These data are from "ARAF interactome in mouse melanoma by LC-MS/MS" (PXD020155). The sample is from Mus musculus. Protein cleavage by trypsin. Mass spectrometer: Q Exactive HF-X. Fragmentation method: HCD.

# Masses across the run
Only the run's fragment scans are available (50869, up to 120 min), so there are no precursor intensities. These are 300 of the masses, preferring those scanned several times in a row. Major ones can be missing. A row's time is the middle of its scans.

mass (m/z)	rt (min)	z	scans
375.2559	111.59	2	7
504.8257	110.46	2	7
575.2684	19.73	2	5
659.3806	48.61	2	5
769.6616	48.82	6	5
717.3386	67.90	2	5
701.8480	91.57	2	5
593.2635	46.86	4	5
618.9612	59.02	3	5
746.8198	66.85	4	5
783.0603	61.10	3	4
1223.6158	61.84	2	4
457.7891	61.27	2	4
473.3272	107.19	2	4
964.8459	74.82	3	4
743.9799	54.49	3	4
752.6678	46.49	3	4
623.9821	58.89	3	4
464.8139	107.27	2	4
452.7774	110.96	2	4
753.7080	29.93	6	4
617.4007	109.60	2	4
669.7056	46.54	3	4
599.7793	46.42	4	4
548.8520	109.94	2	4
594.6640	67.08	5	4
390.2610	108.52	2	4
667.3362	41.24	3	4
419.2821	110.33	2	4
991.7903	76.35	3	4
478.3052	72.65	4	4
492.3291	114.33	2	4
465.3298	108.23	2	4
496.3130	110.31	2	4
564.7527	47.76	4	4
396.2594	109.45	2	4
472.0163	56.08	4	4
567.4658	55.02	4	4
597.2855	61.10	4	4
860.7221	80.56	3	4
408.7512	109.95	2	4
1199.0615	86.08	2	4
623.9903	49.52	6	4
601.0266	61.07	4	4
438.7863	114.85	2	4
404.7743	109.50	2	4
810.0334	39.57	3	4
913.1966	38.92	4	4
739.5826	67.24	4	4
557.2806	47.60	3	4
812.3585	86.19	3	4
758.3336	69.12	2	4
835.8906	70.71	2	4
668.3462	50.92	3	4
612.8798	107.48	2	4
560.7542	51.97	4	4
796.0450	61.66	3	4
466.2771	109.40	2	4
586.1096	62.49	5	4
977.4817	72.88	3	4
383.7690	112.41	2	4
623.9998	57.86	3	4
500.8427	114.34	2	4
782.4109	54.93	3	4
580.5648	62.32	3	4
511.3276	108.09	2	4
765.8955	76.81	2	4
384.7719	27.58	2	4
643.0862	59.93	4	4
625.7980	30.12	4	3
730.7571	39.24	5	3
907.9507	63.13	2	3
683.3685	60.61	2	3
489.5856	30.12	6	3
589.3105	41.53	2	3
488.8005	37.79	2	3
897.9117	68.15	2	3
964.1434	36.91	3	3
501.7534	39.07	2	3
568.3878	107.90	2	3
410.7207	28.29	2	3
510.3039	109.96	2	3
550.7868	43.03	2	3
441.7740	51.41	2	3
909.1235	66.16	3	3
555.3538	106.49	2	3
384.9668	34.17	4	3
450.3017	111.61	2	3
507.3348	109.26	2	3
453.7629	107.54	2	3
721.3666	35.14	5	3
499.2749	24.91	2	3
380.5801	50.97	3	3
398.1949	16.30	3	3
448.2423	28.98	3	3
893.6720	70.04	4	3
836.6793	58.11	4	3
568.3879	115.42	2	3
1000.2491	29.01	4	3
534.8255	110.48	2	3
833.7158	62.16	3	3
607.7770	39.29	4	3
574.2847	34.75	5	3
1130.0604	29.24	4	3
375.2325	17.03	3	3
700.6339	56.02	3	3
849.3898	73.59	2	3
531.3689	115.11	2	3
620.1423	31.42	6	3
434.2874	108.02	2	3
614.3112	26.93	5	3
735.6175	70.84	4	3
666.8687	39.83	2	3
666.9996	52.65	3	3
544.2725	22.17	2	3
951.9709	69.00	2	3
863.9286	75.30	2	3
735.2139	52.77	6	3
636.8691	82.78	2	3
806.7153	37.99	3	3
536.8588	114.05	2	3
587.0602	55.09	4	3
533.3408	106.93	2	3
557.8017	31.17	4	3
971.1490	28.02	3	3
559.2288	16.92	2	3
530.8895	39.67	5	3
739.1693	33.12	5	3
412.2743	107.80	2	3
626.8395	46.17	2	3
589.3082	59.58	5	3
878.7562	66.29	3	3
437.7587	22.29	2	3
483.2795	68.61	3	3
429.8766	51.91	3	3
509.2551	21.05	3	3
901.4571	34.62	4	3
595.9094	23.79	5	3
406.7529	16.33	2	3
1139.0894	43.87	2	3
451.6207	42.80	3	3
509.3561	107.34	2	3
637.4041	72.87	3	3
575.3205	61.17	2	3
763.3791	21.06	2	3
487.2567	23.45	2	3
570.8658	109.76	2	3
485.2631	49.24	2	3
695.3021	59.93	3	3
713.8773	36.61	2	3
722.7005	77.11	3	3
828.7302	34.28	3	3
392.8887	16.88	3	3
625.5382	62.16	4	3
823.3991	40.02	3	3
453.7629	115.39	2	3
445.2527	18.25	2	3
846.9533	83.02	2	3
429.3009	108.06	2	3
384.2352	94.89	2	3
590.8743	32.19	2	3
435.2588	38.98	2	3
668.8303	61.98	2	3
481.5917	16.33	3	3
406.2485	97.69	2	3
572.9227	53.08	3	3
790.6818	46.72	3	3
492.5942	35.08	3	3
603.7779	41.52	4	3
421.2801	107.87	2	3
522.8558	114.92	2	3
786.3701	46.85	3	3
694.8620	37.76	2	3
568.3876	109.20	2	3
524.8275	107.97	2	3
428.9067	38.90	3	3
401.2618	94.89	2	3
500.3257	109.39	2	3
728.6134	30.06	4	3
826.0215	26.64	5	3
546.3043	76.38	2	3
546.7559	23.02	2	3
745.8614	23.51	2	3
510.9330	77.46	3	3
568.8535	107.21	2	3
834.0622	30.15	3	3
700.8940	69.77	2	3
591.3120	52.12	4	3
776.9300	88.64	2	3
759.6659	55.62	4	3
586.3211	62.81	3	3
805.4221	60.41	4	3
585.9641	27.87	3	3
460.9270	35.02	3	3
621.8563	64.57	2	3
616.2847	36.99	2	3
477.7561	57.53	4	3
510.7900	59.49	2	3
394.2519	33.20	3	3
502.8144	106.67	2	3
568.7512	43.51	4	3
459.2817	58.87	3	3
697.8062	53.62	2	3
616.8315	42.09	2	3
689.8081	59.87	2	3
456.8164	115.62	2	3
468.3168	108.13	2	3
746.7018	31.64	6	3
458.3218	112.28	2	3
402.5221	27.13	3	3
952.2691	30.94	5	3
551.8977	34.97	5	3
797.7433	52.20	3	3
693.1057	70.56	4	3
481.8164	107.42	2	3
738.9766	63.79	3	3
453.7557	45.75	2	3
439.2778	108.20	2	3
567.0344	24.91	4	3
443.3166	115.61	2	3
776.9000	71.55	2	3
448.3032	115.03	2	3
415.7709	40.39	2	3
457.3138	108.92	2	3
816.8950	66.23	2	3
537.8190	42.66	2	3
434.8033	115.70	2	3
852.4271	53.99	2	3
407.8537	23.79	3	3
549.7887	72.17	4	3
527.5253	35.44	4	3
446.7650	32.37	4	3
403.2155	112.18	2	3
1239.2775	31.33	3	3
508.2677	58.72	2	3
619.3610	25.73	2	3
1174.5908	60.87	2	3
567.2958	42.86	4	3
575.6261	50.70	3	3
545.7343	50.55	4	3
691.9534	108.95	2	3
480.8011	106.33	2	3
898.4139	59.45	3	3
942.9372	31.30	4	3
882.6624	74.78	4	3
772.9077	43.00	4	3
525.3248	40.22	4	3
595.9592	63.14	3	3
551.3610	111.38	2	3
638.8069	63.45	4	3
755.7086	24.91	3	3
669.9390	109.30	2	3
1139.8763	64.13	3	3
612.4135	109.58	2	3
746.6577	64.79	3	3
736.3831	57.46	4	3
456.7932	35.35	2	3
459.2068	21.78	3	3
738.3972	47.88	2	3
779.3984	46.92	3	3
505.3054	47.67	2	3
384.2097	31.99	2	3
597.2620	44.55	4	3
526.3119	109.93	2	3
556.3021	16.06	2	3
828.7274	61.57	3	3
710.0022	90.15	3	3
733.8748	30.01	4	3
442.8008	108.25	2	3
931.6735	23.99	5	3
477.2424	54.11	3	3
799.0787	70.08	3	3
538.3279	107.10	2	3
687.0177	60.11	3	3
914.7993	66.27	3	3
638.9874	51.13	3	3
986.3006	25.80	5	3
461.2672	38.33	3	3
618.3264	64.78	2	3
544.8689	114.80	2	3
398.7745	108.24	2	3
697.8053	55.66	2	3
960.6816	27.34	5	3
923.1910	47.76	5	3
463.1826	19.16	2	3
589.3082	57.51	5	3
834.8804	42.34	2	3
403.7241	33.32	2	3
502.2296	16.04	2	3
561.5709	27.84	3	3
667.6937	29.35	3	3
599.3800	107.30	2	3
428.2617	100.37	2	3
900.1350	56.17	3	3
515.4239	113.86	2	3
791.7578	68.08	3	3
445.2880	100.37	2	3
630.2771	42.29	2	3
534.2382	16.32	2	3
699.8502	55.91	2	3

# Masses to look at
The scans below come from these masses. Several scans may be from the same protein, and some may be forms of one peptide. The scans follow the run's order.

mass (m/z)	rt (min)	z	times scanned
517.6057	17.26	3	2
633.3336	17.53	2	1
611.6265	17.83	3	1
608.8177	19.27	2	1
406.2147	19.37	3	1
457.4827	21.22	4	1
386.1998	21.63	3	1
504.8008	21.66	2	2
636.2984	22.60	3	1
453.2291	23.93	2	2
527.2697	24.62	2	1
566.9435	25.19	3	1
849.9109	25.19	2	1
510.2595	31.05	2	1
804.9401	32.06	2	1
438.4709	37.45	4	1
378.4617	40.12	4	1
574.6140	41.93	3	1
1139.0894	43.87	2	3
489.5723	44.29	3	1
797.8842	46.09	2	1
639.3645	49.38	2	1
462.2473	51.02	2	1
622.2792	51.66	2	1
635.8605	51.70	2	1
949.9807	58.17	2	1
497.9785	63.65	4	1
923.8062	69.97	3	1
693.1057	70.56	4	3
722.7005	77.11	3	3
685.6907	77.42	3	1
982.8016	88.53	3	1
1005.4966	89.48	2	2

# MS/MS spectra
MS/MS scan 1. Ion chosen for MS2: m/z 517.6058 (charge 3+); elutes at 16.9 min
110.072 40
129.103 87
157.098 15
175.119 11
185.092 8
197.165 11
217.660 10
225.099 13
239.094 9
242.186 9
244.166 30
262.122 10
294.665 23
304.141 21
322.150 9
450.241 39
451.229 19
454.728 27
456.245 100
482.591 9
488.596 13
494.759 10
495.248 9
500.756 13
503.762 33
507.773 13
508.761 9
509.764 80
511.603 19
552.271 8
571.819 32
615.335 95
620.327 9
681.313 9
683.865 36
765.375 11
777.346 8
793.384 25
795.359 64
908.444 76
Ion assignments:
110.072 → H immonium
157.098 → a2
175.119 → y1
185.092 → b2
294.665 → y4^2+
304.141 → b3-18
322.150 → b3
451.229 → y7^2+
456.245 → y11^3+
488.596 → y12^3+
507.773 → y8^2+
511.603 → p-18^3+
571.819 → y9^2+
615.335 → y10^2+
683.865 → y11^2+
Plausible peptides:
  SPHSKLPSEQRER - 99%
Source protein: Serine/threonine-protein kinase A-Raf (Araf, P04627)

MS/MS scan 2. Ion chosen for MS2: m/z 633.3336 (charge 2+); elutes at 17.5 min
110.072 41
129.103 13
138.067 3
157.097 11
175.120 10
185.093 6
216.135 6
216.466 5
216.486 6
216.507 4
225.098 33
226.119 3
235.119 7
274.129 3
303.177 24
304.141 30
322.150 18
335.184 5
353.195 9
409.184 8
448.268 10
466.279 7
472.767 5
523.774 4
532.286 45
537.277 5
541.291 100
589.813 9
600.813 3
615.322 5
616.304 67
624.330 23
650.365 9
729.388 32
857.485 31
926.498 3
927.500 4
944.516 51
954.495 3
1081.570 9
Relative to scan 1, the neutral mass is about 285.14 Da lighter. Shared peaks include that scan's b2, b3 and y1. Shifted by that mass, divided by the ion's charge: that scan's y10^2+ to 472.767 (y8^2+ here), y11^2+ to 541.291 (y9^2+ here).
Ion assignments:
110.072 → H immonium
157.097 → a2
175.120 → y1
185.093 → b2
216.135 → SK internal
225.098 → HS internal
235.119 → PH internal
303.177 → y2
304.141 → b3-18
322.150 → b3
335.184 → HSK-18 internal
353.195 → HSK internal
409.184 → b4
466.279 → HSKL internal
472.767 → y8^2+
532.286 → y9-18^2+
537.277 → b5
541.291 → y9^2+
589.813 → y10^2+
616.304 → y5
624.330 → p-18^2+
650.365 → b6
729.388 → y6
857.485 → y7
926.498 → y8-18
927.500 → y8-17
944.516 → y8
1081.570 → y9
Plausible peptides:
  SPHSKLPSEQR - 99%
Source protein: Serine/threonine-protein kinase A-Raf (Araf, P04627)

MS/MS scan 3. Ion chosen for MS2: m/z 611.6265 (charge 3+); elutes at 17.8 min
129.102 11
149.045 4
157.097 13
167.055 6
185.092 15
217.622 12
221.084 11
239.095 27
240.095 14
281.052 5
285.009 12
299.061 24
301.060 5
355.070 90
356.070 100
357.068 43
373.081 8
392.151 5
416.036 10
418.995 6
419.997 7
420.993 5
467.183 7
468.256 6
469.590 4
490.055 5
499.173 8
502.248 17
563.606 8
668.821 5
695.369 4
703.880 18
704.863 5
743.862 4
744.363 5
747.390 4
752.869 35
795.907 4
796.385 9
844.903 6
Ion assignments:
129.102 → y1-18
468.256 → y4
563.606 → y16^3+
668.821 → y12^2+
703.880 → y14-98^2+
743.862 → y14-18^2+
744.363 → y14-17^2+
747.390 → y15-98^2+
752.869 → y14^2+
795.907 → y16-98^2+
796.385 → y15^2+
844.903 → y16^2+
Plausible peptides:
  GSPSPASVSSGRKS(+79.97)PHSK - 55%
  GSPSPAS(+79.97)VSSGRKSPHSK - 15%
  GSPSPASVS(+79.97)SGRKSPHSK - 10%
  GSPSPASVSS(+79.97)GRKSPHSK - 5%
The peaks do not settle the modification site.
Source protein: Serine/threonine-protein kinase A-Raf (Araf, P04627)

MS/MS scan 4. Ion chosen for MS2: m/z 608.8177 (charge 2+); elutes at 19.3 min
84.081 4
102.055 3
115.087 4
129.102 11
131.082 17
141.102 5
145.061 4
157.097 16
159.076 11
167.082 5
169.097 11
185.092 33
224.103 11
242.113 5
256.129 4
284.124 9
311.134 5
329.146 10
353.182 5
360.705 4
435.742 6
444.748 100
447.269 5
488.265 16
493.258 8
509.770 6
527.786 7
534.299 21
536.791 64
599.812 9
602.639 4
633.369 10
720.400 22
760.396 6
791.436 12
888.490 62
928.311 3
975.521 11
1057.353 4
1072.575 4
Ion assignments:
84.081 → K-17 immonium
129.102 → y1-18
131.082 → AS-28 internal
141.102 → PA-28 internal
145.061 → b2
157.097 → SP-28 internal
159.076 → AS internal
167.082 → SP-18 internal
169.097 → PA internal
185.092 → SP internal
224.103 → b3-18
242.113 → b3
256.129 → SPA internal
311.134 → b4-18
329.146 → b4
353.182 → PSPA internal
360.705 → y7^2+
435.742 → y9-18^2+
444.748 → y9^2+
447.269 → y4
488.265 → y10^2+
527.786 → y11-18^2+
534.299 → y5
536.791 → y11^2+
599.812 → p-18^2+
633.369 → y6
720.400 → y7
791.436 → y8
888.490 → y9
975.521 → y10
1072.575 → y11
Plausible peptides:
  GSPSPASVSSGRK - 99%
Source protein: Serine/threonine-protein kinase A-Raf (Araf, P04627)

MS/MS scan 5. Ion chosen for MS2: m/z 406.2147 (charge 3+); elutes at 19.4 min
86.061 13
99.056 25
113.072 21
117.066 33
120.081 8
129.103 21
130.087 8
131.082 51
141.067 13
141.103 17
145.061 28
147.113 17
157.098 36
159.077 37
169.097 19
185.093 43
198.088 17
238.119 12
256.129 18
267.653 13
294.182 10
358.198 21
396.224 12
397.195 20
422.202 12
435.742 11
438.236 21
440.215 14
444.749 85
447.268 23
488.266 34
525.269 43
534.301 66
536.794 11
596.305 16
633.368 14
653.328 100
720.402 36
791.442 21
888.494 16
The same neutral mass as scan 4, at another charge and at about the same time. The peaks in common include scan 4's y5, y6, y7, y8, y9, y9^2+, y10^2+ and y11^2+.
Ion assignments:
117.066 → a2
129.103 → y1-18
130.087 → y1-17
131.082 → AS-28 internal
141.067 → AS-18 internal
141.103 → PA-28 internal
145.061 → b2
147.113 → y1
157.098 → SP-28 internal
159.077 → AS internal
169.097 → PA internal
185.093 → SP internal
238.119 → SPA-18 internal
256.129 → SPA internal
267.653 → y5^2+
358.198 → y11^3+
396.224 → y8^2+
435.742 → y9-18^2+
440.215 → PSPAS internal
444.749 → y9^2+
447.268 → y4
488.266 → y10^2+
534.301 → y5
536.794 → y11^2+
633.368 → y6
720.402 → y7
791.442 → y8
888.494 → y9
Plausible peptides:
  GSPSPASVSSGRK - 99%
Source protein: Serine/threonine-protein kinase A-Raf (Araf, P04627)

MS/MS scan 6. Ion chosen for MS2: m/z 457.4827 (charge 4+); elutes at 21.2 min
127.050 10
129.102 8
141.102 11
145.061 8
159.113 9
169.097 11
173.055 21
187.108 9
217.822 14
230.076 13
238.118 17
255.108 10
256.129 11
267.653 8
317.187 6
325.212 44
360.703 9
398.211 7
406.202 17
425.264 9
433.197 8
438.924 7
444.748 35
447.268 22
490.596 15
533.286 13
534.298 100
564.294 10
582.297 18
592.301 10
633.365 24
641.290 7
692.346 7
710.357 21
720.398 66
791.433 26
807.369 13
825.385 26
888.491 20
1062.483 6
Relative to scan 5, the neutral mass is about 610.28 Da heavier. Recurring here: that scan's y4, y5, y5^2+, y6, y7, y8, y9 and y9^2+.
Ion assignments:
127.050 → GS-18 internal
129.102 → y1-18
141.102 → AP-28 internal
145.061 → GS internal
159.113 → SV-28 internal
169.097 → AP internal
173.055 → GD internal
187.108 → SV internal
230.076 → b3
238.118 → SPA-18 internal
256.129 → SPA internal
267.653 → y5^2+
317.187 → y6^2+
360.703 → y7^2+
398.211 → PRGS internal
444.748 → y9^2+
447.268 → y4
490.596 → y15^3+
533.286 → y17^3+
534.298 → y5
582.297 → PRGSPS internal
633.365 → y6
720.398 → y7
791.433 → y8
888.491 → y9
Plausible peptides:
  GGDGAPRGSPSPASVSSGRK - 90%
Source protein: Serine/threonine-protein kinase A-Raf (Araf, P04627)

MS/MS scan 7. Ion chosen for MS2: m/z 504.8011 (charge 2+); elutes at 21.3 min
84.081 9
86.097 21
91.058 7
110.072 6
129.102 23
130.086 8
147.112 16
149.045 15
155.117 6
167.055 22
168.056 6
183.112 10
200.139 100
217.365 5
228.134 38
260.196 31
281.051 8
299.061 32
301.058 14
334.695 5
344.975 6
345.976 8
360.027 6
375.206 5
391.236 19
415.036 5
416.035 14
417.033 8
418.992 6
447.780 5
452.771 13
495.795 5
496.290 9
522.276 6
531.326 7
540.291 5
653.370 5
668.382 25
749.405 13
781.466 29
Ion assignments:
84.081 → K-17 immonium
86.097 → L/I immonium
110.072 → H immonium
129.102 → y1-18
130.086 → y1-17
147.112 → y1
200.139 → a2
228.134 → b2
260.196 → y2
334.695 → y5^2+
375.206 → b6^2+
391.236 → y6^2+
447.780 → y7^2+
495.795 → p-18^2+
496.290 → p-17^2+
522.276 → IHRD internal
531.326 → y4
668.382 → y5
749.405 → b6
781.466 → y6
Plausible peptides:
  NIIHRDLK - 99%
Source protein: Serine/threonine-protein kinase A-Raf (Araf, P04627) (or a close relative)

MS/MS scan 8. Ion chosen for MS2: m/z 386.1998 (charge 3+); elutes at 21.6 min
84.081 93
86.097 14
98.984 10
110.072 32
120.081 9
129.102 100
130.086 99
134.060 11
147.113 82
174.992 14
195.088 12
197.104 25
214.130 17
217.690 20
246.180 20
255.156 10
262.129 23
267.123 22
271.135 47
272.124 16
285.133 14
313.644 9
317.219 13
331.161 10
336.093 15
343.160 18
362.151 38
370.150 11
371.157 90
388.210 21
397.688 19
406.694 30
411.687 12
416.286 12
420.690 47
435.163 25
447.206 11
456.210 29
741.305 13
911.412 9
Ion assignments:
84.081 → K-17 immonium
110.072 → H immonium
129.102 → y1-18
130.086 → y1-17
147.113 → y1
195.088 → HG internal
197.104 → b2-17
214.130 → b2
246.180 → y2
272.124 → GDV internal
285.133 → b4^2+
313.644 → b5^2+
317.219 → y3
343.160 → GDVA internal
362.151 → b6-18^2+
371.157 → b6^2+
411.687 → b7-18^2+
416.286 → y4
420.690 → b7^2+
447.206 → b8-18^2+
456.210 → b8^2+
741.305 → b6
911.412 → b8
Plausible peptides:
  GRW(+31.99)HGDVAVK - 85%
Source protein: Serine/threonine-protein kinase A-Raf (Araf, P04627)

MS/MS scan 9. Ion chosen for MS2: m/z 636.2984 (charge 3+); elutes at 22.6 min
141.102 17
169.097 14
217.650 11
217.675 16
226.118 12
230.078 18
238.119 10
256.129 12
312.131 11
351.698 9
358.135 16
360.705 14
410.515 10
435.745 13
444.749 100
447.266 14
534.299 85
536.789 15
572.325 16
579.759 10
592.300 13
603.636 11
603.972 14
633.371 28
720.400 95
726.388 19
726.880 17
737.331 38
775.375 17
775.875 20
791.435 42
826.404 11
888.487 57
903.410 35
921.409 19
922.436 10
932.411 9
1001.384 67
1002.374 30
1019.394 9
Against scan 6, the neutral mass is about 79.97 Da heavier. Shared peaks include scan 6's y4, y5, y6, y7, y7^2+, y8, y9 and y9^2+.
Ion assignments:
141.102 → AP-28 internal
169.097 → AP internal
226.118 → GAP internal
230.078 → b3
238.119 → SPA-18 internal
256.129 → SPA internal
351.698 → y7-18^2+
358.135 → b5
360.705 → y7^2+
435.745 → y9-18^2+
444.749 → y9^2+
447.266 → y4
534.299 → y5
536.789 → y11^2+
603.636 → p-98^3+
603.972 → p-98^3+ 13C
633.371 → y6
720.400 → y7
726.388 → y15-98^2+
737.331 → b9-98
775.375 → y15^2+
775.875 → y15^2+ 13C
791.435 → y8
888.487 → y9
921.409 → b11-98
1001.384 → b11-18
1002.374 → b11-17
1019.394 → b11
Plausible peptides:
  GGDGAPRGS(+79.97)PSPASVSSGRK - 85%
Source protein: Serine/threonine-protein kinase A-Raf (Araf, P04627)

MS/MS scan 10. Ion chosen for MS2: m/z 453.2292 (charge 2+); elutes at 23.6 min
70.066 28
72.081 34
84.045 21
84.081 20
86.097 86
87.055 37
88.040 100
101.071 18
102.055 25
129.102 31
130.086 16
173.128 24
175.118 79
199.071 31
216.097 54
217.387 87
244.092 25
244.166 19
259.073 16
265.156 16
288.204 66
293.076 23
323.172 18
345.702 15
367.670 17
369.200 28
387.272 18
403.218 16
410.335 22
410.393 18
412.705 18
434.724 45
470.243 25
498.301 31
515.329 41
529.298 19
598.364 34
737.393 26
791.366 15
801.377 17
Ion assignments:
72.081 → V immonium
84.045 → E-18 immonium
86.097 → L/I immonium
87.055 → a1
101.071 → Q immonium
102.055 → E immonium
175.118 → y1
216.097 → a2
244.092 → b2
288.204 → y2
323.172 → y5-17^2+
387.272 → y3
498.301 → y4-17
515.329 → y4
598.364 → y5-64
Plausible peptides:
  NEM(+15.99)QVLR - 80%
Source protein: Serine/threonine-protein kinase A-Raf (Araf, P04627), if the peptide is right

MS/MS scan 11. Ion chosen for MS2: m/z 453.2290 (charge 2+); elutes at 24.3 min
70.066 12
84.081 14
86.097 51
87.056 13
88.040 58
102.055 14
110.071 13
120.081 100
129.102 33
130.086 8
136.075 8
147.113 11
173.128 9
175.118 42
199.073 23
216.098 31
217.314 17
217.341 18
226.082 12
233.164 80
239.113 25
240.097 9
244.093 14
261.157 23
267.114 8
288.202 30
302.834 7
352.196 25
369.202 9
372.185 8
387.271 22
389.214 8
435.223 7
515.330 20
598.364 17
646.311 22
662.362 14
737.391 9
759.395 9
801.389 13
Ion assignments:
86.097 → L/I immonium
87.056 → a1
102.055 → E immonium
175.118 → y1
216.098 → a2
226.082 → b2-18
244.093 → b2
288.202 → y2
387.271 → y3
515.330 → y4
598.364 → y5-64
662.362 → y5
Plausible peptides:
  NEM(+15.99)QVLR - 90%
Source protein: Serine/threonine-protein kinase A-Raf (Araf, P04627)

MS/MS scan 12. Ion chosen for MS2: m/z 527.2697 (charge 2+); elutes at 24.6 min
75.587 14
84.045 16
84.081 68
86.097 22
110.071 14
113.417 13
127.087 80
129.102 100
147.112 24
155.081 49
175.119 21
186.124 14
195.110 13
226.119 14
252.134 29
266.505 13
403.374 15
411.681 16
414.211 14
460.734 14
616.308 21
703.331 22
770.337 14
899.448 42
Ion assignments:
84.045 → E-18 immonium
127.087 → a2
155.081 → b2
175.119 → y1
252.134 → b3
616.308 → y6
703.331 → y7
899.448 → y9
Plausible peptides:
  GPPVSGAEPSR - 99%
Source protein: Serine/threonine-protein kinase A-Raf (Araf, P04627)

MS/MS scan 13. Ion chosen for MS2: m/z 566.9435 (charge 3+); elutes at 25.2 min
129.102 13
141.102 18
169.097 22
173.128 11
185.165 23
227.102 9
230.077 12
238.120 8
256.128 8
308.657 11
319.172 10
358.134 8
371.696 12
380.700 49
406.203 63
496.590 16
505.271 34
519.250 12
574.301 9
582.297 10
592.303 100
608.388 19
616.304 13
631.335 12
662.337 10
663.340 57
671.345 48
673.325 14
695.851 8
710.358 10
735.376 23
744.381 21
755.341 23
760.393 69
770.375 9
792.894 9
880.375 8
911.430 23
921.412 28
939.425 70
Compared with scan 6, this peptide measures about 128.09 Da lighter. Shared peaks include scan 6's b3. Shifted by that mass: that scan's y4 to 319.172 (y3 here), y5 to 406.203 (y4 here), y6 to 505.271 (y5 here), y7 to 592.303 (y6 here), y8 to 663.340 (y7 here).
Ion assignments:
141.102 → AP-28 internal
169.097 → AP internal
230.077 → b3
238.120 → SPA-18 internal
256.128 → SPA internal
319.172 → y3
358.134 → b5
371.696 → y8-18^2+
380.700 → y8^2+
406.203 → y4
505.271 → y5
582.297 → PRGSPS internal
592.303 → y6
662.337 → y14-18^2+
663.340 → y7
671.345 → y14^2+
735.376 → y16^2+
755.341 → b9
760.393 → y8
792.894 → y17^2+
911.430 → a11
921.412 → b11-18
939.425 → b11
Plausible peptides:
  GGDGAPRGSPSPASVSSGR - 99%
Source protein: Serine/threonine-protein kinase A-Raf (Araf, P04627)

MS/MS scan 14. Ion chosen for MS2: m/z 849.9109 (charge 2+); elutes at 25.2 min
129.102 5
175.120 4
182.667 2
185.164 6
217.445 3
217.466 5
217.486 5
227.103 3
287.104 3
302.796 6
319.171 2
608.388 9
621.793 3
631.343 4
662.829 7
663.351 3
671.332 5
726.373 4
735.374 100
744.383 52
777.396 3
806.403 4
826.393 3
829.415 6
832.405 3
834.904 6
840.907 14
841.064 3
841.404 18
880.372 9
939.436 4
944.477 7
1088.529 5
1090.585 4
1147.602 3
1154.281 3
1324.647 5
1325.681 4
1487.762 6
The same neutral mass as scan 13, at another charge and at about the same time. Shared peaks include that scan's b11, y3, y7 and y16^2+.
Ion assignments:
175.120 → y1
287.104 → b4
319.171 → y3
662.829 → y14-17^2+
663.351 → y7
726.373 → y16-18^2+
735.374 → y16^2+
829.415 → y9-18
840.907 → p-18^2+
841.404 → p-17^2+
939.436 → b11
944.477 → y10
1088.529 → y12
1324.647 → y14-17
Plausible peptides:
  GGDGAPRGSPSPASVSSGR - 90%
Source protein: Serine/threonine-protein kinase A-Raf (Araf, P04627)

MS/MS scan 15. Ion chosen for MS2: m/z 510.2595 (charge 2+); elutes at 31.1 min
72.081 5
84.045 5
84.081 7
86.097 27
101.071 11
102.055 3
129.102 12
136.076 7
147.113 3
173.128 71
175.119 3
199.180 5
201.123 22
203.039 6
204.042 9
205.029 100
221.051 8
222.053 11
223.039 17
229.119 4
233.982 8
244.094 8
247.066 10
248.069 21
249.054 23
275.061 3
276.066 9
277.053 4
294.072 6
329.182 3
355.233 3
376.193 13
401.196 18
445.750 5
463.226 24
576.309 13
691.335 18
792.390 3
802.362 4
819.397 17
Ion assignments:
84.045 → Q-17 immonium
86.097 → L/I immonium
101.071 → Q immonium
173.128 → a2
175.119 → y1
201.123 → b2
229.119 → DL internal
244.094 → QD internal
329.182 → b3
376.193 → y4
401.196 → y8-18^2+
463.226 → y5
576.309 → y6
691.335 → y7
802.362 → y8-17
819.397 → y8
Plausible peptides:
  SIQDLSGGSR - 99%
Source protein: Serine/threonine-protein kinase A-Raf (Araf, P04627)

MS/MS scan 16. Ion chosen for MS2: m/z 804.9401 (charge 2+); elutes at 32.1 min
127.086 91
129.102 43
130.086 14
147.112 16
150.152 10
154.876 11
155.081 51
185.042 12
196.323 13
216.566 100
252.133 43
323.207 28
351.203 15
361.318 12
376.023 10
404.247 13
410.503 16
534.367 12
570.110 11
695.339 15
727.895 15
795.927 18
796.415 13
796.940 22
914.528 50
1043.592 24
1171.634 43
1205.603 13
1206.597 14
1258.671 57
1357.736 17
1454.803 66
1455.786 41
Relative to scan 12, this peptide measures about 555.34 Da heavier. The peaks in common include that scan's b2 and b3. Moved by the same mass: that scan's y6 to 1171.634 (y12 here), y7 to 1258.671 (y13 here), y9 to 1454.803 (y15 here).
Ion assignments:
127.086 → a2
129.102 → y1-18
130.086 → y1-17
147.112 → y1
155.081 → b2
252.133 → b3
323.207 → a4
351.203 → b4
404.247 → y4
695.339 → b8
727.895 → y15^2+
795.927 → p-18^2+
796.415 → p-17^2+
914.528 → y9
1043.592 → y10
1171.634 → y12
1258.671 → y13
1357.736 → y14
1454.803 → y15
Plausible peptides:
  GPPVSGAEPSRAVGTVK - 99%
Source protein: Serine/threonine-protein kinase A-Raf (Araf, P04627)

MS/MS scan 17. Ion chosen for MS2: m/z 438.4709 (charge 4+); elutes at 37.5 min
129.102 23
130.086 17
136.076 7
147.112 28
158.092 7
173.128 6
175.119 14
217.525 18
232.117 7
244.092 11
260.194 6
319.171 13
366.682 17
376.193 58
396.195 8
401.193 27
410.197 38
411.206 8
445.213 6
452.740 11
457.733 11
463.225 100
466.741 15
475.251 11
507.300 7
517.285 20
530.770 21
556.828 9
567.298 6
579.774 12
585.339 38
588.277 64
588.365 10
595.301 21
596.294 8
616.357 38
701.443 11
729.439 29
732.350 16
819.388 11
Relative to scan 15, the neutral mass is about 731.35 Da heavier. The peaks in common include scan 15's y1, y4 and y5.
Ion assignments:
136.076 → Y immonium
158.092 → y1-17
175.119 → y1
232.117 → y5^2+
244.092 → QD internal
319.171 → y3
366.682 → b5^2+
376.193 → y4
401.193 → b6-18^2+
410.197 → b6^2+
445.213 → y5-18
457.733 → b7-18^2+
463.225 → y5
466.741 → b7^2+
530.770 → b8^2+
579.774 → b9-17^2+
588.277 → b9^2+
595.301 → b4
732.350 → b5
819.388 → b6
Plausible peptides:
  RQFYHSIQDLSGGSR - 99%
Source protein: Serine/threonine-protein kinase A-Raf (Araf, P04627)

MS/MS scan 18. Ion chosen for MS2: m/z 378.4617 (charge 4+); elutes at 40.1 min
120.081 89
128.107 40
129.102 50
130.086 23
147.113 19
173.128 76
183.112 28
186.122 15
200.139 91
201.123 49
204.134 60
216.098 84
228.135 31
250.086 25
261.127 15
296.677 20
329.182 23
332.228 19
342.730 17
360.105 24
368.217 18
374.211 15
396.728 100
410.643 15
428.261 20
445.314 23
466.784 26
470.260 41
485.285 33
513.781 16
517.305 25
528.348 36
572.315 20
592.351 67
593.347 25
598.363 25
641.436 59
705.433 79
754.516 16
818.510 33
Ion assignments:
120.081 → F immonium
130.086 → y3^3+
216.098 → GTG internal
329.182 → IGTG internal
368.217 → y6^2+
374.211 → p-17^4+
396.728 → y7^2+
428.261 → b4
470.260 → y8^2+
485.285 → b5
513.781 → y9^2+
572.315 → b6
Plausible peptides:
  RIGTGSFGTVFRGR - 90%
Source protein: Serine/threonine-protein kinase A-Raf (Araf, P04627)
Likely also present: VTNILM(+15.99)LKGK, 3+, precursor 378.23. Ions: y1 147.113, b2 201.123, y2 204.134, y3 332.228, y4 445.314, y5 592.351, y6 705.433

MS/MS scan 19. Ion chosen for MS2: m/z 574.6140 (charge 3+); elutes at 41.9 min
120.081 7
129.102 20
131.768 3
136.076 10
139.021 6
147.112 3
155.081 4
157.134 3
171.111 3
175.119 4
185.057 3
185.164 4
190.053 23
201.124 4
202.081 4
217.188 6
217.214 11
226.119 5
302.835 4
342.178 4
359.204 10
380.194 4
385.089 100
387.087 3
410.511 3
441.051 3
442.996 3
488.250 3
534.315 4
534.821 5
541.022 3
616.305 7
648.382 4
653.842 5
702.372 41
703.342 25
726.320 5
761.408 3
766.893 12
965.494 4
Against scan 12, this peptide measures about 668.30 Da heavier. Recurring here: scan 12's y1, y6 and y7.
Ion assignments:
175.119 → y1
190.053 → b1
342.178 → y3-17
359.204 → y3
488.250 → y4
616.305 → y6
653.842 → y13^2+
702.372 → y14^2+
703.342 → y7
726.320 → b6
766.893 → y15^2+
Plausible peptides:
  (+42.01)-M(+15.99)EPPRGPPVSGAEPSR - 99%
Source protein: Serine/threonine-protein kinase A-Raf (Araf, P04627)

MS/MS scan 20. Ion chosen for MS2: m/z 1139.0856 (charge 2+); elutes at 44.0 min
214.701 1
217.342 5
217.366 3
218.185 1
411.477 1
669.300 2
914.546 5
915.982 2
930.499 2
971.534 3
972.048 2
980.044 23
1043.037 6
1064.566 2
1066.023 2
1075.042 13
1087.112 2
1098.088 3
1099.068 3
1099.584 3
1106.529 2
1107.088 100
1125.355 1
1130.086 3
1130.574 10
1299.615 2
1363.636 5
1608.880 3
Ion assignments:
669.300 → b5
914.546 → y9
971.534 → y20-17^2+
980.044 → y20^2+
1066.023 → b21^2+
1106.529 → b10
1107.088 → p-64^2+
1130.086 → p-18^2+
1130.574 → p-17^2+
1363.636 → b13
1608.880 → y17
Plausible peptides:
  (+42.01)-M(+15.99)EPPRGPPVSGAEPSRAVGTVK - 60%
Source protein: Serine/threonine-protein kinase A-Raf (Araf, P04627), if the peptide is right

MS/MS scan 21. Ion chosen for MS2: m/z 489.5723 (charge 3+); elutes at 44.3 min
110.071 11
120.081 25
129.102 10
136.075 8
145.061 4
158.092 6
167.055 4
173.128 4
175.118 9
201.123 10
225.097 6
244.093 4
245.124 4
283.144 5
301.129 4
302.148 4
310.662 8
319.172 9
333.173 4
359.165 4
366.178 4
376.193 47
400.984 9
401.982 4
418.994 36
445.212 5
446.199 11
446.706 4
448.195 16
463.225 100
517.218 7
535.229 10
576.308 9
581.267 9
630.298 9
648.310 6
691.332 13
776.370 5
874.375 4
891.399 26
Against scan 17, this peptide measures about 284.16 Da lighter. Recurring here: that scan's y1, y3, y4 and y5. Shifted by that mass, divided by the ion's charge: scan 17's b5 to 448.195 (b3 here), b6 to 535.229 (b4 here), b9^2+ to 446.199 (b7^2+ here).
Ion assignments:
110.071 → H immonium
120.081 → F immonium
136.075 → Y immonium
145.061 → SG internal
158.092 → y1-17
173.128 → SI-28 internal
175.118 → y1
201.123 → SI internal
225.097 → HS internal
244.093 → QD internal
245.124 → y2-17
283.144 → a2
301.129 → YH internal
302.148 → y3-17
319.172 → y3
359.165 → y4-17
376.193 → y4
445.212 → y5-18
446.199 → b7^2+
448.195 → b3
463.225 → y5
517.218 → b4-18
535.229 → b4
576.308 → y6
630.298 → b5-18
648.310 → b5
691.332 → y7
776.370 → b6
874.375 → b7-17
891.399 → b7
Plausible peptides:
  FYHSIQDLSGGSR - 99%
Source protein: Serine/threonine-protein kinase A-Raf (Araf, P04627)

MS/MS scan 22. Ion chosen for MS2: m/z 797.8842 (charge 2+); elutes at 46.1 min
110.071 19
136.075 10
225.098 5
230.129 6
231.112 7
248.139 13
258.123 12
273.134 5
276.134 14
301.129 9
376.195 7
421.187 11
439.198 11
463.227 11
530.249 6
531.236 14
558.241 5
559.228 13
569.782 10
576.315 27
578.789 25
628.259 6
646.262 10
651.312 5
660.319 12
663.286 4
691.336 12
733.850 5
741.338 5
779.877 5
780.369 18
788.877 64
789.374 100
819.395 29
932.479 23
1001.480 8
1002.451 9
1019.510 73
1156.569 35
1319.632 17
Against scan 21, the neutral mass is about 128.06 Da heavier. Recurring here: scan 21's y4, y5, y6 and y7. Shifted by that mass: that scan's b4 to 663.286 (b5 here).
Ion assignments:
110.071 → H immonium
136.075 → Y immonium
225.098 → HS internal
248.139 → a2
258.123 → b2-18
273.134 → YH-28 internal
276.134 → b2
301.129 → YH internal
376.195 → y4
421.187 → b3-18
439.198 → b3
463.227 → y5
558.241 → b4-18
559.228 → b4-17
569.782 → y11-18^2+
576.315 → y6
578.789 → y11^2+
646.262 → b5-17
651.312 → y12-18^2+
660.319 → y12^2+
663.286 → b5
691.336 → y7
733.850 → y13^2+
788.877 → p-18^2+
789.374 → p-17^2+
819.395 → y8
932.479 → y9
1019.510 → y10
1156.569 → y11
1319.632 → y12
Plausible peptides:
  QFYHSIQDLSGGSR - 99%
Source protein: Serine/threonine-protein kinase A-Raf (Araf, P04627)

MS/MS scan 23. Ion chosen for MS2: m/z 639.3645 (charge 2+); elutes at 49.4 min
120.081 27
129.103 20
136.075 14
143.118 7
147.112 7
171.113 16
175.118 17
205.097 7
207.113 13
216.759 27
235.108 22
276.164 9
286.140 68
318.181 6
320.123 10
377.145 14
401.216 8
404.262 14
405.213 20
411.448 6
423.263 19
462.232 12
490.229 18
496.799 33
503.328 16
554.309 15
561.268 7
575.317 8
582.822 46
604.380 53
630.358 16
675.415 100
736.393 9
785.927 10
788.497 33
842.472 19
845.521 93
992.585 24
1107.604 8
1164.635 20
Ion assignments:
120.081 → F immonium
143.118 → a2
171.113 → b2
175.118 → y1
205.097 → FG internal
276.164 → y2
286.140 → b3
318.181 → FGL internal
320.123 → GDF internal
377.145 → GDFG internal
404.262 → y3
423.263 → y8^2+
462.232 → a5
490.229 → b5
496.799 → y9^2+
503.328 → y4
554.309 → y10^2+
582.822 → y11^2+
604.380 → y5
630.358 → p-18^2+
675.415 → y6
788.497 → y7
845.521 → y8
992.585 → y9
1107.604 → y10
1164.635 → y11
Plausible peptides:
  IGDFGLATVKTR - 99%
Source protein: Serine/threonine-protein kinase A-Raf (Araf, P04627)

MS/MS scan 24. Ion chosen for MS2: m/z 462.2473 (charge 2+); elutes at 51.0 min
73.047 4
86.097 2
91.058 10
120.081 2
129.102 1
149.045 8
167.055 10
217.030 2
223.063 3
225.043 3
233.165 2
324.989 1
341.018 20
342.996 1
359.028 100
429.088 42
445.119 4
Ion assignments:
86.097 → L/I immonium
120.081 → F immonium
233.165 → a2
Plausible peptides:
  FLFHGFR - 60%
Source protein: Serine/threonine-protein kinase A-Raf (Araf, P04627), if the peptide is right

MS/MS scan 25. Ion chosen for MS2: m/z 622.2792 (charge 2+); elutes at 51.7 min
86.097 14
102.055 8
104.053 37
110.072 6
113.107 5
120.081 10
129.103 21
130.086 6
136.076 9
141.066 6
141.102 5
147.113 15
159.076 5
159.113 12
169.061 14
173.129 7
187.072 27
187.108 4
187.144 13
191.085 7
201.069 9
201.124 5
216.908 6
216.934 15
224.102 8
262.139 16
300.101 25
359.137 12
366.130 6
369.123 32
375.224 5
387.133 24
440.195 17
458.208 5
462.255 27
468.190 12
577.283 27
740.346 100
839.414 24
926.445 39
Ion assignments:
86.097 → L/I immonium
102.055 → a1
104.053 → M immonium
129.103 → y1-18
130.086 → y1-17
136.076 → Y immonium
147.113 → y1
159.076 → a2
159.113 → SV-28 internal
169.061 → b2-18
173.129 → SL-28 internal
187.072 → b2
187.108 → SV internal
201.124 → SL internal
262.139 → y2
300.101 → b3-18
366.130 → YDS internal
375.224 → y3
387.133 → b4-18
462.255 → y4
577.283 → y5
740.346 → y6
839.414 → y7
926.445 → y8
Plausible peptides:
  EGMSVYDSLDK - 99%
Source protein: Serine/threonine-protein kinase A-Raf (Araf, P04627)

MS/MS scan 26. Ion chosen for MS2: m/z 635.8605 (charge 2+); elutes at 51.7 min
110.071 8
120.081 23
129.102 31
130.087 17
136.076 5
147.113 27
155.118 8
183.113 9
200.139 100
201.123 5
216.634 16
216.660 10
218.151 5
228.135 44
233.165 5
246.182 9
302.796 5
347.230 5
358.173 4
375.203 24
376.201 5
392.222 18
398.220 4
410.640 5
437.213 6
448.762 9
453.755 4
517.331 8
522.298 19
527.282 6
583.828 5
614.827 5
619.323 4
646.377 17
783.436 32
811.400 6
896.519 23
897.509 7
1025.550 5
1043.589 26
Ion assignments:
110.071 → H immonium
120.081 → F immonium
129.102 → y1-18
130.087 → y1-17
147.113 → y1
183.113 → TV-18 internal
200.139 → a2
201.123 → TV internal
228.135 → b2
246.182 → y2
347.230 → y3
358.173 → b3-17
375.203 → b3
392.222 → y7^2+
398.220 → FLH internal
437.213 → LHEG internal
448.762 → y8^2+
517.331 → y5
522.298 → y9^2+
646.377 → y6
783.436 → y7
896.519 → y8
1025.550 → b9
1043.589 → y9
Plausible peptides:
  NIFLHEGLTVK - 99%
Source protein: Serine/threonine-protein kinase A-Raf (Araf, P04627) (or a close relative)

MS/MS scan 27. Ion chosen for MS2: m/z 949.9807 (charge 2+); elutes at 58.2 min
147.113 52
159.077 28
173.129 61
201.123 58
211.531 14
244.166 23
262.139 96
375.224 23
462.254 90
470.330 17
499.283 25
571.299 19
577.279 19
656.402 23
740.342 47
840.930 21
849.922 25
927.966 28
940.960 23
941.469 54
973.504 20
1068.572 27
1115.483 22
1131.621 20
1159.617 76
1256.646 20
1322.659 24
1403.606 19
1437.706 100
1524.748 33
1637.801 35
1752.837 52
Against scan 25, this peptide measures about 655.40 Da heavier. Recurring here: scan 25's y1, y2, y3, y4, y5 and y6.
Ion assignments:
147.113 → y1
173.129 → a2
201.123 → b2
262.139 → y2
375.224 → y3
462.254 → y4
571.299 → b11-18^2+
577.279 → y5
656.402 → b6
740.342 → y6
840.930 → y15-18^2+
849.922 → y15^2+
940.960 → p-18^2+
941.469 → p-17^2+
973.504 → b9
1131.621 → a11
1159.617 → b11
1322.659 → b12
1437.706 → b13
1524.748 → b14
1637.801 → b15
1752.837 → b16
Plausible peptides:
  TVVTVREGMSVYDSLDK - 99%
Source protein: Serine/threonine-protein kinase A-Raf (Araf, P04627)

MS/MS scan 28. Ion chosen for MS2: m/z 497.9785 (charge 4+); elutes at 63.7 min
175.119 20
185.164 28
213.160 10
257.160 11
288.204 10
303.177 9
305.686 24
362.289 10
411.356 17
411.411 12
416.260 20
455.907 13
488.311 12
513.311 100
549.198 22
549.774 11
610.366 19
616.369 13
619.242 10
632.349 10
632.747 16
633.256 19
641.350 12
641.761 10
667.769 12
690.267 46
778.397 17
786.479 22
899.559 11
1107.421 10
Ion assignments:
175.119 → y1
257.160 → y4^2+
303.177 → y2
305.686 → y5^2+
416.260 → y3
513.311 → y4
549.198 → b9^2+
610.366 → y5
690.267 → b12^2+
Plausible peptides:
  DQEHFSFPAPANPPLQR and a calcium ion in place of two protons (+37.947 Da), position not fixed by the fragments - 40%
Source protein: Serine/threonine-protein kinase A-Raf (Araf, P04627), if the peptide is right

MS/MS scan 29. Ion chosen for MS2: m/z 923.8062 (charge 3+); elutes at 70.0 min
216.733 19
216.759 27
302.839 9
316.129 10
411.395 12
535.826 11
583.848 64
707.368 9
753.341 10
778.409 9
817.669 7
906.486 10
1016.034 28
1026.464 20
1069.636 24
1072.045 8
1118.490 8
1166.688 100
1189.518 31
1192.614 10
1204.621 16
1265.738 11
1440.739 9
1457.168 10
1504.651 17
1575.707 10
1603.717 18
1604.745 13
Ion assignments:
316.129 → WE internal
583.848 → y10^2+
1026.464 → b9
1069.636 → y9
1166.688 → y10
1189.518 → b10
1504.651 → b12
1603.717 → b13
Plausible peptides:
  NLGYRDSGYYWEVPPSEVQLLKR - 60%
Source protein: Serine/threonine-protein kinase A-Raf (Araf, P04627), if the peptide is right

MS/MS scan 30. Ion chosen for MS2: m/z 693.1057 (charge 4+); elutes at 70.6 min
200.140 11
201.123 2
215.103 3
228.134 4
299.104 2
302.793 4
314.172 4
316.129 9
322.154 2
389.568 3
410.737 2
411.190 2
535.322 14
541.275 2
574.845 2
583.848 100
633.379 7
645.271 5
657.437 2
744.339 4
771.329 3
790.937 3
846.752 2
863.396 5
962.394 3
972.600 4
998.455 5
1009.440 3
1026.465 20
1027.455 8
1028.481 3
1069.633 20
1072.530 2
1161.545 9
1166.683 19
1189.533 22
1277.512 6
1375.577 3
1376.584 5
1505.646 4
Ion assignments:
200.140 → a2
228.134 → b2
316.129 → WE internal
389.568 → y10^3+
411.190 → PPSE internal
535.322 → y9^2+
574.845 → y10-18^2+
583.848 → y10^2+
633.379 → y11^2+
657.437 → y5
790.937 → y13^2+
863.396 → b8
972.600 → y8
998.455 → b17-18^2+
1009.440 → b9-17
1026.465 → b9
1069.633 → y9
1166.683 → y10
1189.533 → b10
Plausible peptides:
  NLGYRDSGYYWEVPPSEVQLLKR - 90%
Source protein: Serine/threonine-protein kinase A-Raf (Araf, P04627)

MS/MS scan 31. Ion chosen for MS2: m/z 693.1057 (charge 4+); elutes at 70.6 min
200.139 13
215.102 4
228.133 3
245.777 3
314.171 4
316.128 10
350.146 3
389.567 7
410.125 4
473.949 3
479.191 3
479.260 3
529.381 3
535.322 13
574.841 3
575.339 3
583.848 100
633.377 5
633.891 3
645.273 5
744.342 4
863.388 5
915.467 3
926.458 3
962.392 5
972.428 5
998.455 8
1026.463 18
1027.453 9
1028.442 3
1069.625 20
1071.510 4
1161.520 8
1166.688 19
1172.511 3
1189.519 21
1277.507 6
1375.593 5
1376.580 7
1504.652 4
Same precursor as scan 30 and at about the same time. Recurring here: that scan's b9, b10, y9, y9^2+, y10, y10^2+, y10^3+ and y11^2+.
Ion assignments:
200.139 → a2
228.133 → b2
316.128 → WE internal
389.567 → y10^3+
479.191 → YWE internal
529.381 → y4
535.322 → y9^2+
574.841 → y10-18^2+
575.339 → y10-17^2+
583.848 → y10^2+
633.377 → y11^2+
863.388 → b8
998.455 → b17-18^2+
1026.463 → b9
1069.625 → y9
1166.688 → y10
1172.511 → b10-17
1189.519 → b10
1375.593 → b11
1504.652 → b12
Plausible peptides:
  NLGYRDSGYYWEVPPSEVQLLKR - 90%
Source protein: Serine/threonine-protein kinase A-Raf (Araf, P04627)

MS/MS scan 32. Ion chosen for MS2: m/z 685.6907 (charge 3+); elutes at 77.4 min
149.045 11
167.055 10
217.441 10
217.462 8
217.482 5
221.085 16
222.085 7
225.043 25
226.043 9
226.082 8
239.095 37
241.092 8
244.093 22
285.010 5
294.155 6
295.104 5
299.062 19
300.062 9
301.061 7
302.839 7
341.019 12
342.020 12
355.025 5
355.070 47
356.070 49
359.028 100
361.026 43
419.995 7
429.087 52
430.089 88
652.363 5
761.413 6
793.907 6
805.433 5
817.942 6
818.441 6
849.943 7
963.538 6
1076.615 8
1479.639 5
Ion assignments:
226.082 → b2-18
244.093 → b2
849.943 → y15^2+
Plausible peptides:
  DQIIFM(+15.99)VGRGYLSPDLSK - 60%
Source protein: Serine/threonine-protein kinase A-Raf (Araf, P04627) (or a close relative), if the peptide is right

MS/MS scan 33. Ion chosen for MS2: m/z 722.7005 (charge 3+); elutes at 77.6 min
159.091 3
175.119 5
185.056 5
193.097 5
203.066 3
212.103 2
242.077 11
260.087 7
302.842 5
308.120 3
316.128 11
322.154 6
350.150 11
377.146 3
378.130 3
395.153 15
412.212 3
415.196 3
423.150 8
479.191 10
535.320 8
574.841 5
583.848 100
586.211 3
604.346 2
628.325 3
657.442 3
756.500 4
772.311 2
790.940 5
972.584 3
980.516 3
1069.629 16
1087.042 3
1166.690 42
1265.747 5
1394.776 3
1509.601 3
Relative to scan 30, the neutral mass is about 603.31 Da lighter. Shared peaks include scan 30's y5, y8, y9, y9^2+, y10, y10^2+ and y13^2+. Shifted by that mass: scan 30's b8 to 260.087 (b3 here), b9 to 423.150 (b4 here), b10 to 586.211 (b5 here).
Ion assignments:
159.091 → W immonium
175.119 → y1
185.056 → b2-18
203.066 → b2
242.077 → b3-18
260.087 → b3
308.120 → SGY internal
316.128 → WE internal
322.154 → YW-28 internal
350.150 → YW internal
395.153 → a4
415.196 → WEV internal
423.150 → b4
479.191 → YWE internal
535.320 → y9^2+
574.841 → y10-18^2+
583.848 → y10^2+
586.211 → b5
657.442 → y5
756.500 → y6
790.940 → y13^2+
972.584 → y8
1069.629 → y9
1166.690 → y10
1265.747 → y11
1394.776 → y12
Plausible peptides:
  DSGYYWEVPPSEVQLLKR - 99%
Source protein: Serine/threonine-protein kinase A-Raf (Araf, P04627)

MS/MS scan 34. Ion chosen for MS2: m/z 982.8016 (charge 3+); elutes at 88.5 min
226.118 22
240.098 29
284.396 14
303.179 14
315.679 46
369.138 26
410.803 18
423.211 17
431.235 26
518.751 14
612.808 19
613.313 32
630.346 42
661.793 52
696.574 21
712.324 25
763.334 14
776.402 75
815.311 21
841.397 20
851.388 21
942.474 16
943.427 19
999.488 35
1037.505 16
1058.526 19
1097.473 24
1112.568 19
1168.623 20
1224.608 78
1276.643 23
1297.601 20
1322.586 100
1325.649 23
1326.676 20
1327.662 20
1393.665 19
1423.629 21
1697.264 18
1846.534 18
Ion assignments:
226.118 → PQ internal
240.098 → b2-17
303.179 → y2
369.138 → b3-17
423.211 → y7-98^2+
431.235 → y3
612.808 → y11-98^2+
661.793 → y11^2+
712.324 → y12^2+
776.402 → y6
851.388 → b8-17
942.474 → y8-98
999.488 → y9-98
1097.473 → y9
1224.608 → y11-98
1297.601 → b12
1322.586 → y11
1325.649 → y12-98
1393.665 → b13-17
1423.629 → y12
Plausible peptides:
  QQEAPSNLSVNELLTPQGPS(+79.97)PFTQQR - 90%
Source protein: Serine/threonine-protein kinase A-Raf (Araf, P04627)

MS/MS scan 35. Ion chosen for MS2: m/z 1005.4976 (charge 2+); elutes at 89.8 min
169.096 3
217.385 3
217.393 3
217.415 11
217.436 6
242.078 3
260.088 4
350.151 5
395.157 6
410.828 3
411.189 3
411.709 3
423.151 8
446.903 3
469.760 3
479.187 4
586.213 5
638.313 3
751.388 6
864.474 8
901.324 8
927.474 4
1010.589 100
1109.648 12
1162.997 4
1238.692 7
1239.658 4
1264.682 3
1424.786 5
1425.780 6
Compared with scan 33, the neutral mass is about 156.10 Da lighter. The peaks in common include scan 33's b3, b4 and b5. Moved by the same mass: that scan's y10 to 1010.589 (y9 here), y11 to 1109.648 (y10 here), y12 to 1238.692 (y11 here).
Ion assignments:
242.078 → b3-18
260.088 → b3
350.151 → YW internal
395.157 → a4
411.189 → PPSE internal
423.151 → b4
586.213 → b5
638.313 → PPSEVQ internal
901.324 → b7
1010.589 → y9
1109.648 → y10
1238.692 → y11
1424.786 → y12
1425.780 → y12 13C
Plausible peptides:
  DSGYYWEVPPSEVQLLK - 90%
Source protein: Serine/threonine-protein kinase A-Raf (Araf, P04627)

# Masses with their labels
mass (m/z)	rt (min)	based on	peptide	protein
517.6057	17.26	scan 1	SPHSKLPSEQRER	Araf
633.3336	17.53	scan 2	SPHSKLPSEQR	Araf
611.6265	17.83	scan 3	GSPSPASVSSGRKS(+79.97)PHSK (site uncertain)	Araf
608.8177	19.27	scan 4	GSPSPASVSSGRK	Araf
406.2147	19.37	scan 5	GSPSPASVSSGRK	Araf
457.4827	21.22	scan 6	GGDGAPRGSPSPASVSSGRK	Araf
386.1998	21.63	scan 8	GRW(+31.99)HGDVAVK	Araf
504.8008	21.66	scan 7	NIIHRDLK	Araf (or a close relative)
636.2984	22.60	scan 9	GGDGAPRGS(+79.97)PSPASVSSGRK	Araf
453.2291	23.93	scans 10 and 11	NEM(+15.99)QVLR	Araf
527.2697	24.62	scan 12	GPPVSGAEPSR	Araf
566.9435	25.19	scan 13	GGDGAPRGSPSPASVSSGR	Araf
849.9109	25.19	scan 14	GGDGAPRGSPSPASVSSGR	Araf
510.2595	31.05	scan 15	SIQDLSGGSR	Araf
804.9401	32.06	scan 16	GPPVSGAEPSRAVGTVK	Araf
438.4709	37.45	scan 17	RQFYHSIQDLSGGSR	Araf
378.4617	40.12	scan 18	RIGTGSFGTVFRGR	Araf
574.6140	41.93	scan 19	(+42.01)-M(+15.99)EPPRGPPVSGAEPSR	Araf
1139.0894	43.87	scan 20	(+42.01)-M(+15.99)EPPRGPPVSGAEPSRAVGTVK (uncertain)	Araf, if the peptide is right
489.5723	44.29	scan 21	FYHSIQDLSGGSR	Araf
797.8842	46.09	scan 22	QFYHSIQDLSGGSR	Araf
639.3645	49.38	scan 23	IGDFGLATVKTR	Araf
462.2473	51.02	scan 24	FLFHGFR (uncertain)	Araf, if the peptide is right
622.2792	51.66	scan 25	EGMSVYDSLDK	Araf
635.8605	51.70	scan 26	NIFLHEGLTVK	Araf (or a close relative)
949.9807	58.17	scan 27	TVVTVREGMSVYDSLDK	Araf
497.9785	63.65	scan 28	DQEHFSFPAPANPPLQR with a calcium ion in place of two protons (+37.947 Da); the site is not settled (only a guess)	Araf, if the peptide is right
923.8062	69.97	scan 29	NLGYRDSGYYWEVPPSEVQLLKR (uncertain)	Araf, if the peptide is right
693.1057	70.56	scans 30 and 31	NLGYRDSGYYWEVPPSEVQLLKR	Araf
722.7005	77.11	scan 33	DSGYYWEVPPSEVQLLKR	Araf
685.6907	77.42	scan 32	DQIIFM(+15.99)VGRGYLSPDLSK (uncertain)	Araf (or a close relative), if the peptide is right
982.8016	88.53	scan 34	QQEAPSNLSVNELLTPQGPS(+79.97)PFTQQR	Araf
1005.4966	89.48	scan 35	DSGYYWEVPPSEVQLLK	Araf

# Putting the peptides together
- Scans 1, 2, 3, 4, 5, 6, 7, 8, 9, 11, 12, 13, 14, 15, 16, 17, 18, 19, 21, 22, 23, 25, 26, 27, 30, 31, 33, 34 and 35: 25 peptides of Serine/threonine-protein kinase A-Raf (Araf, P04627). These scans cover residues 1-22, 31-47, 152-192, 247-279, 291-334, 351-357, 422-429 and 432-454 of its 604 residues. 2 of the peptides could also come from a close relative. Scans 10, 20, 24, 28, 29 and 32 may belong here too.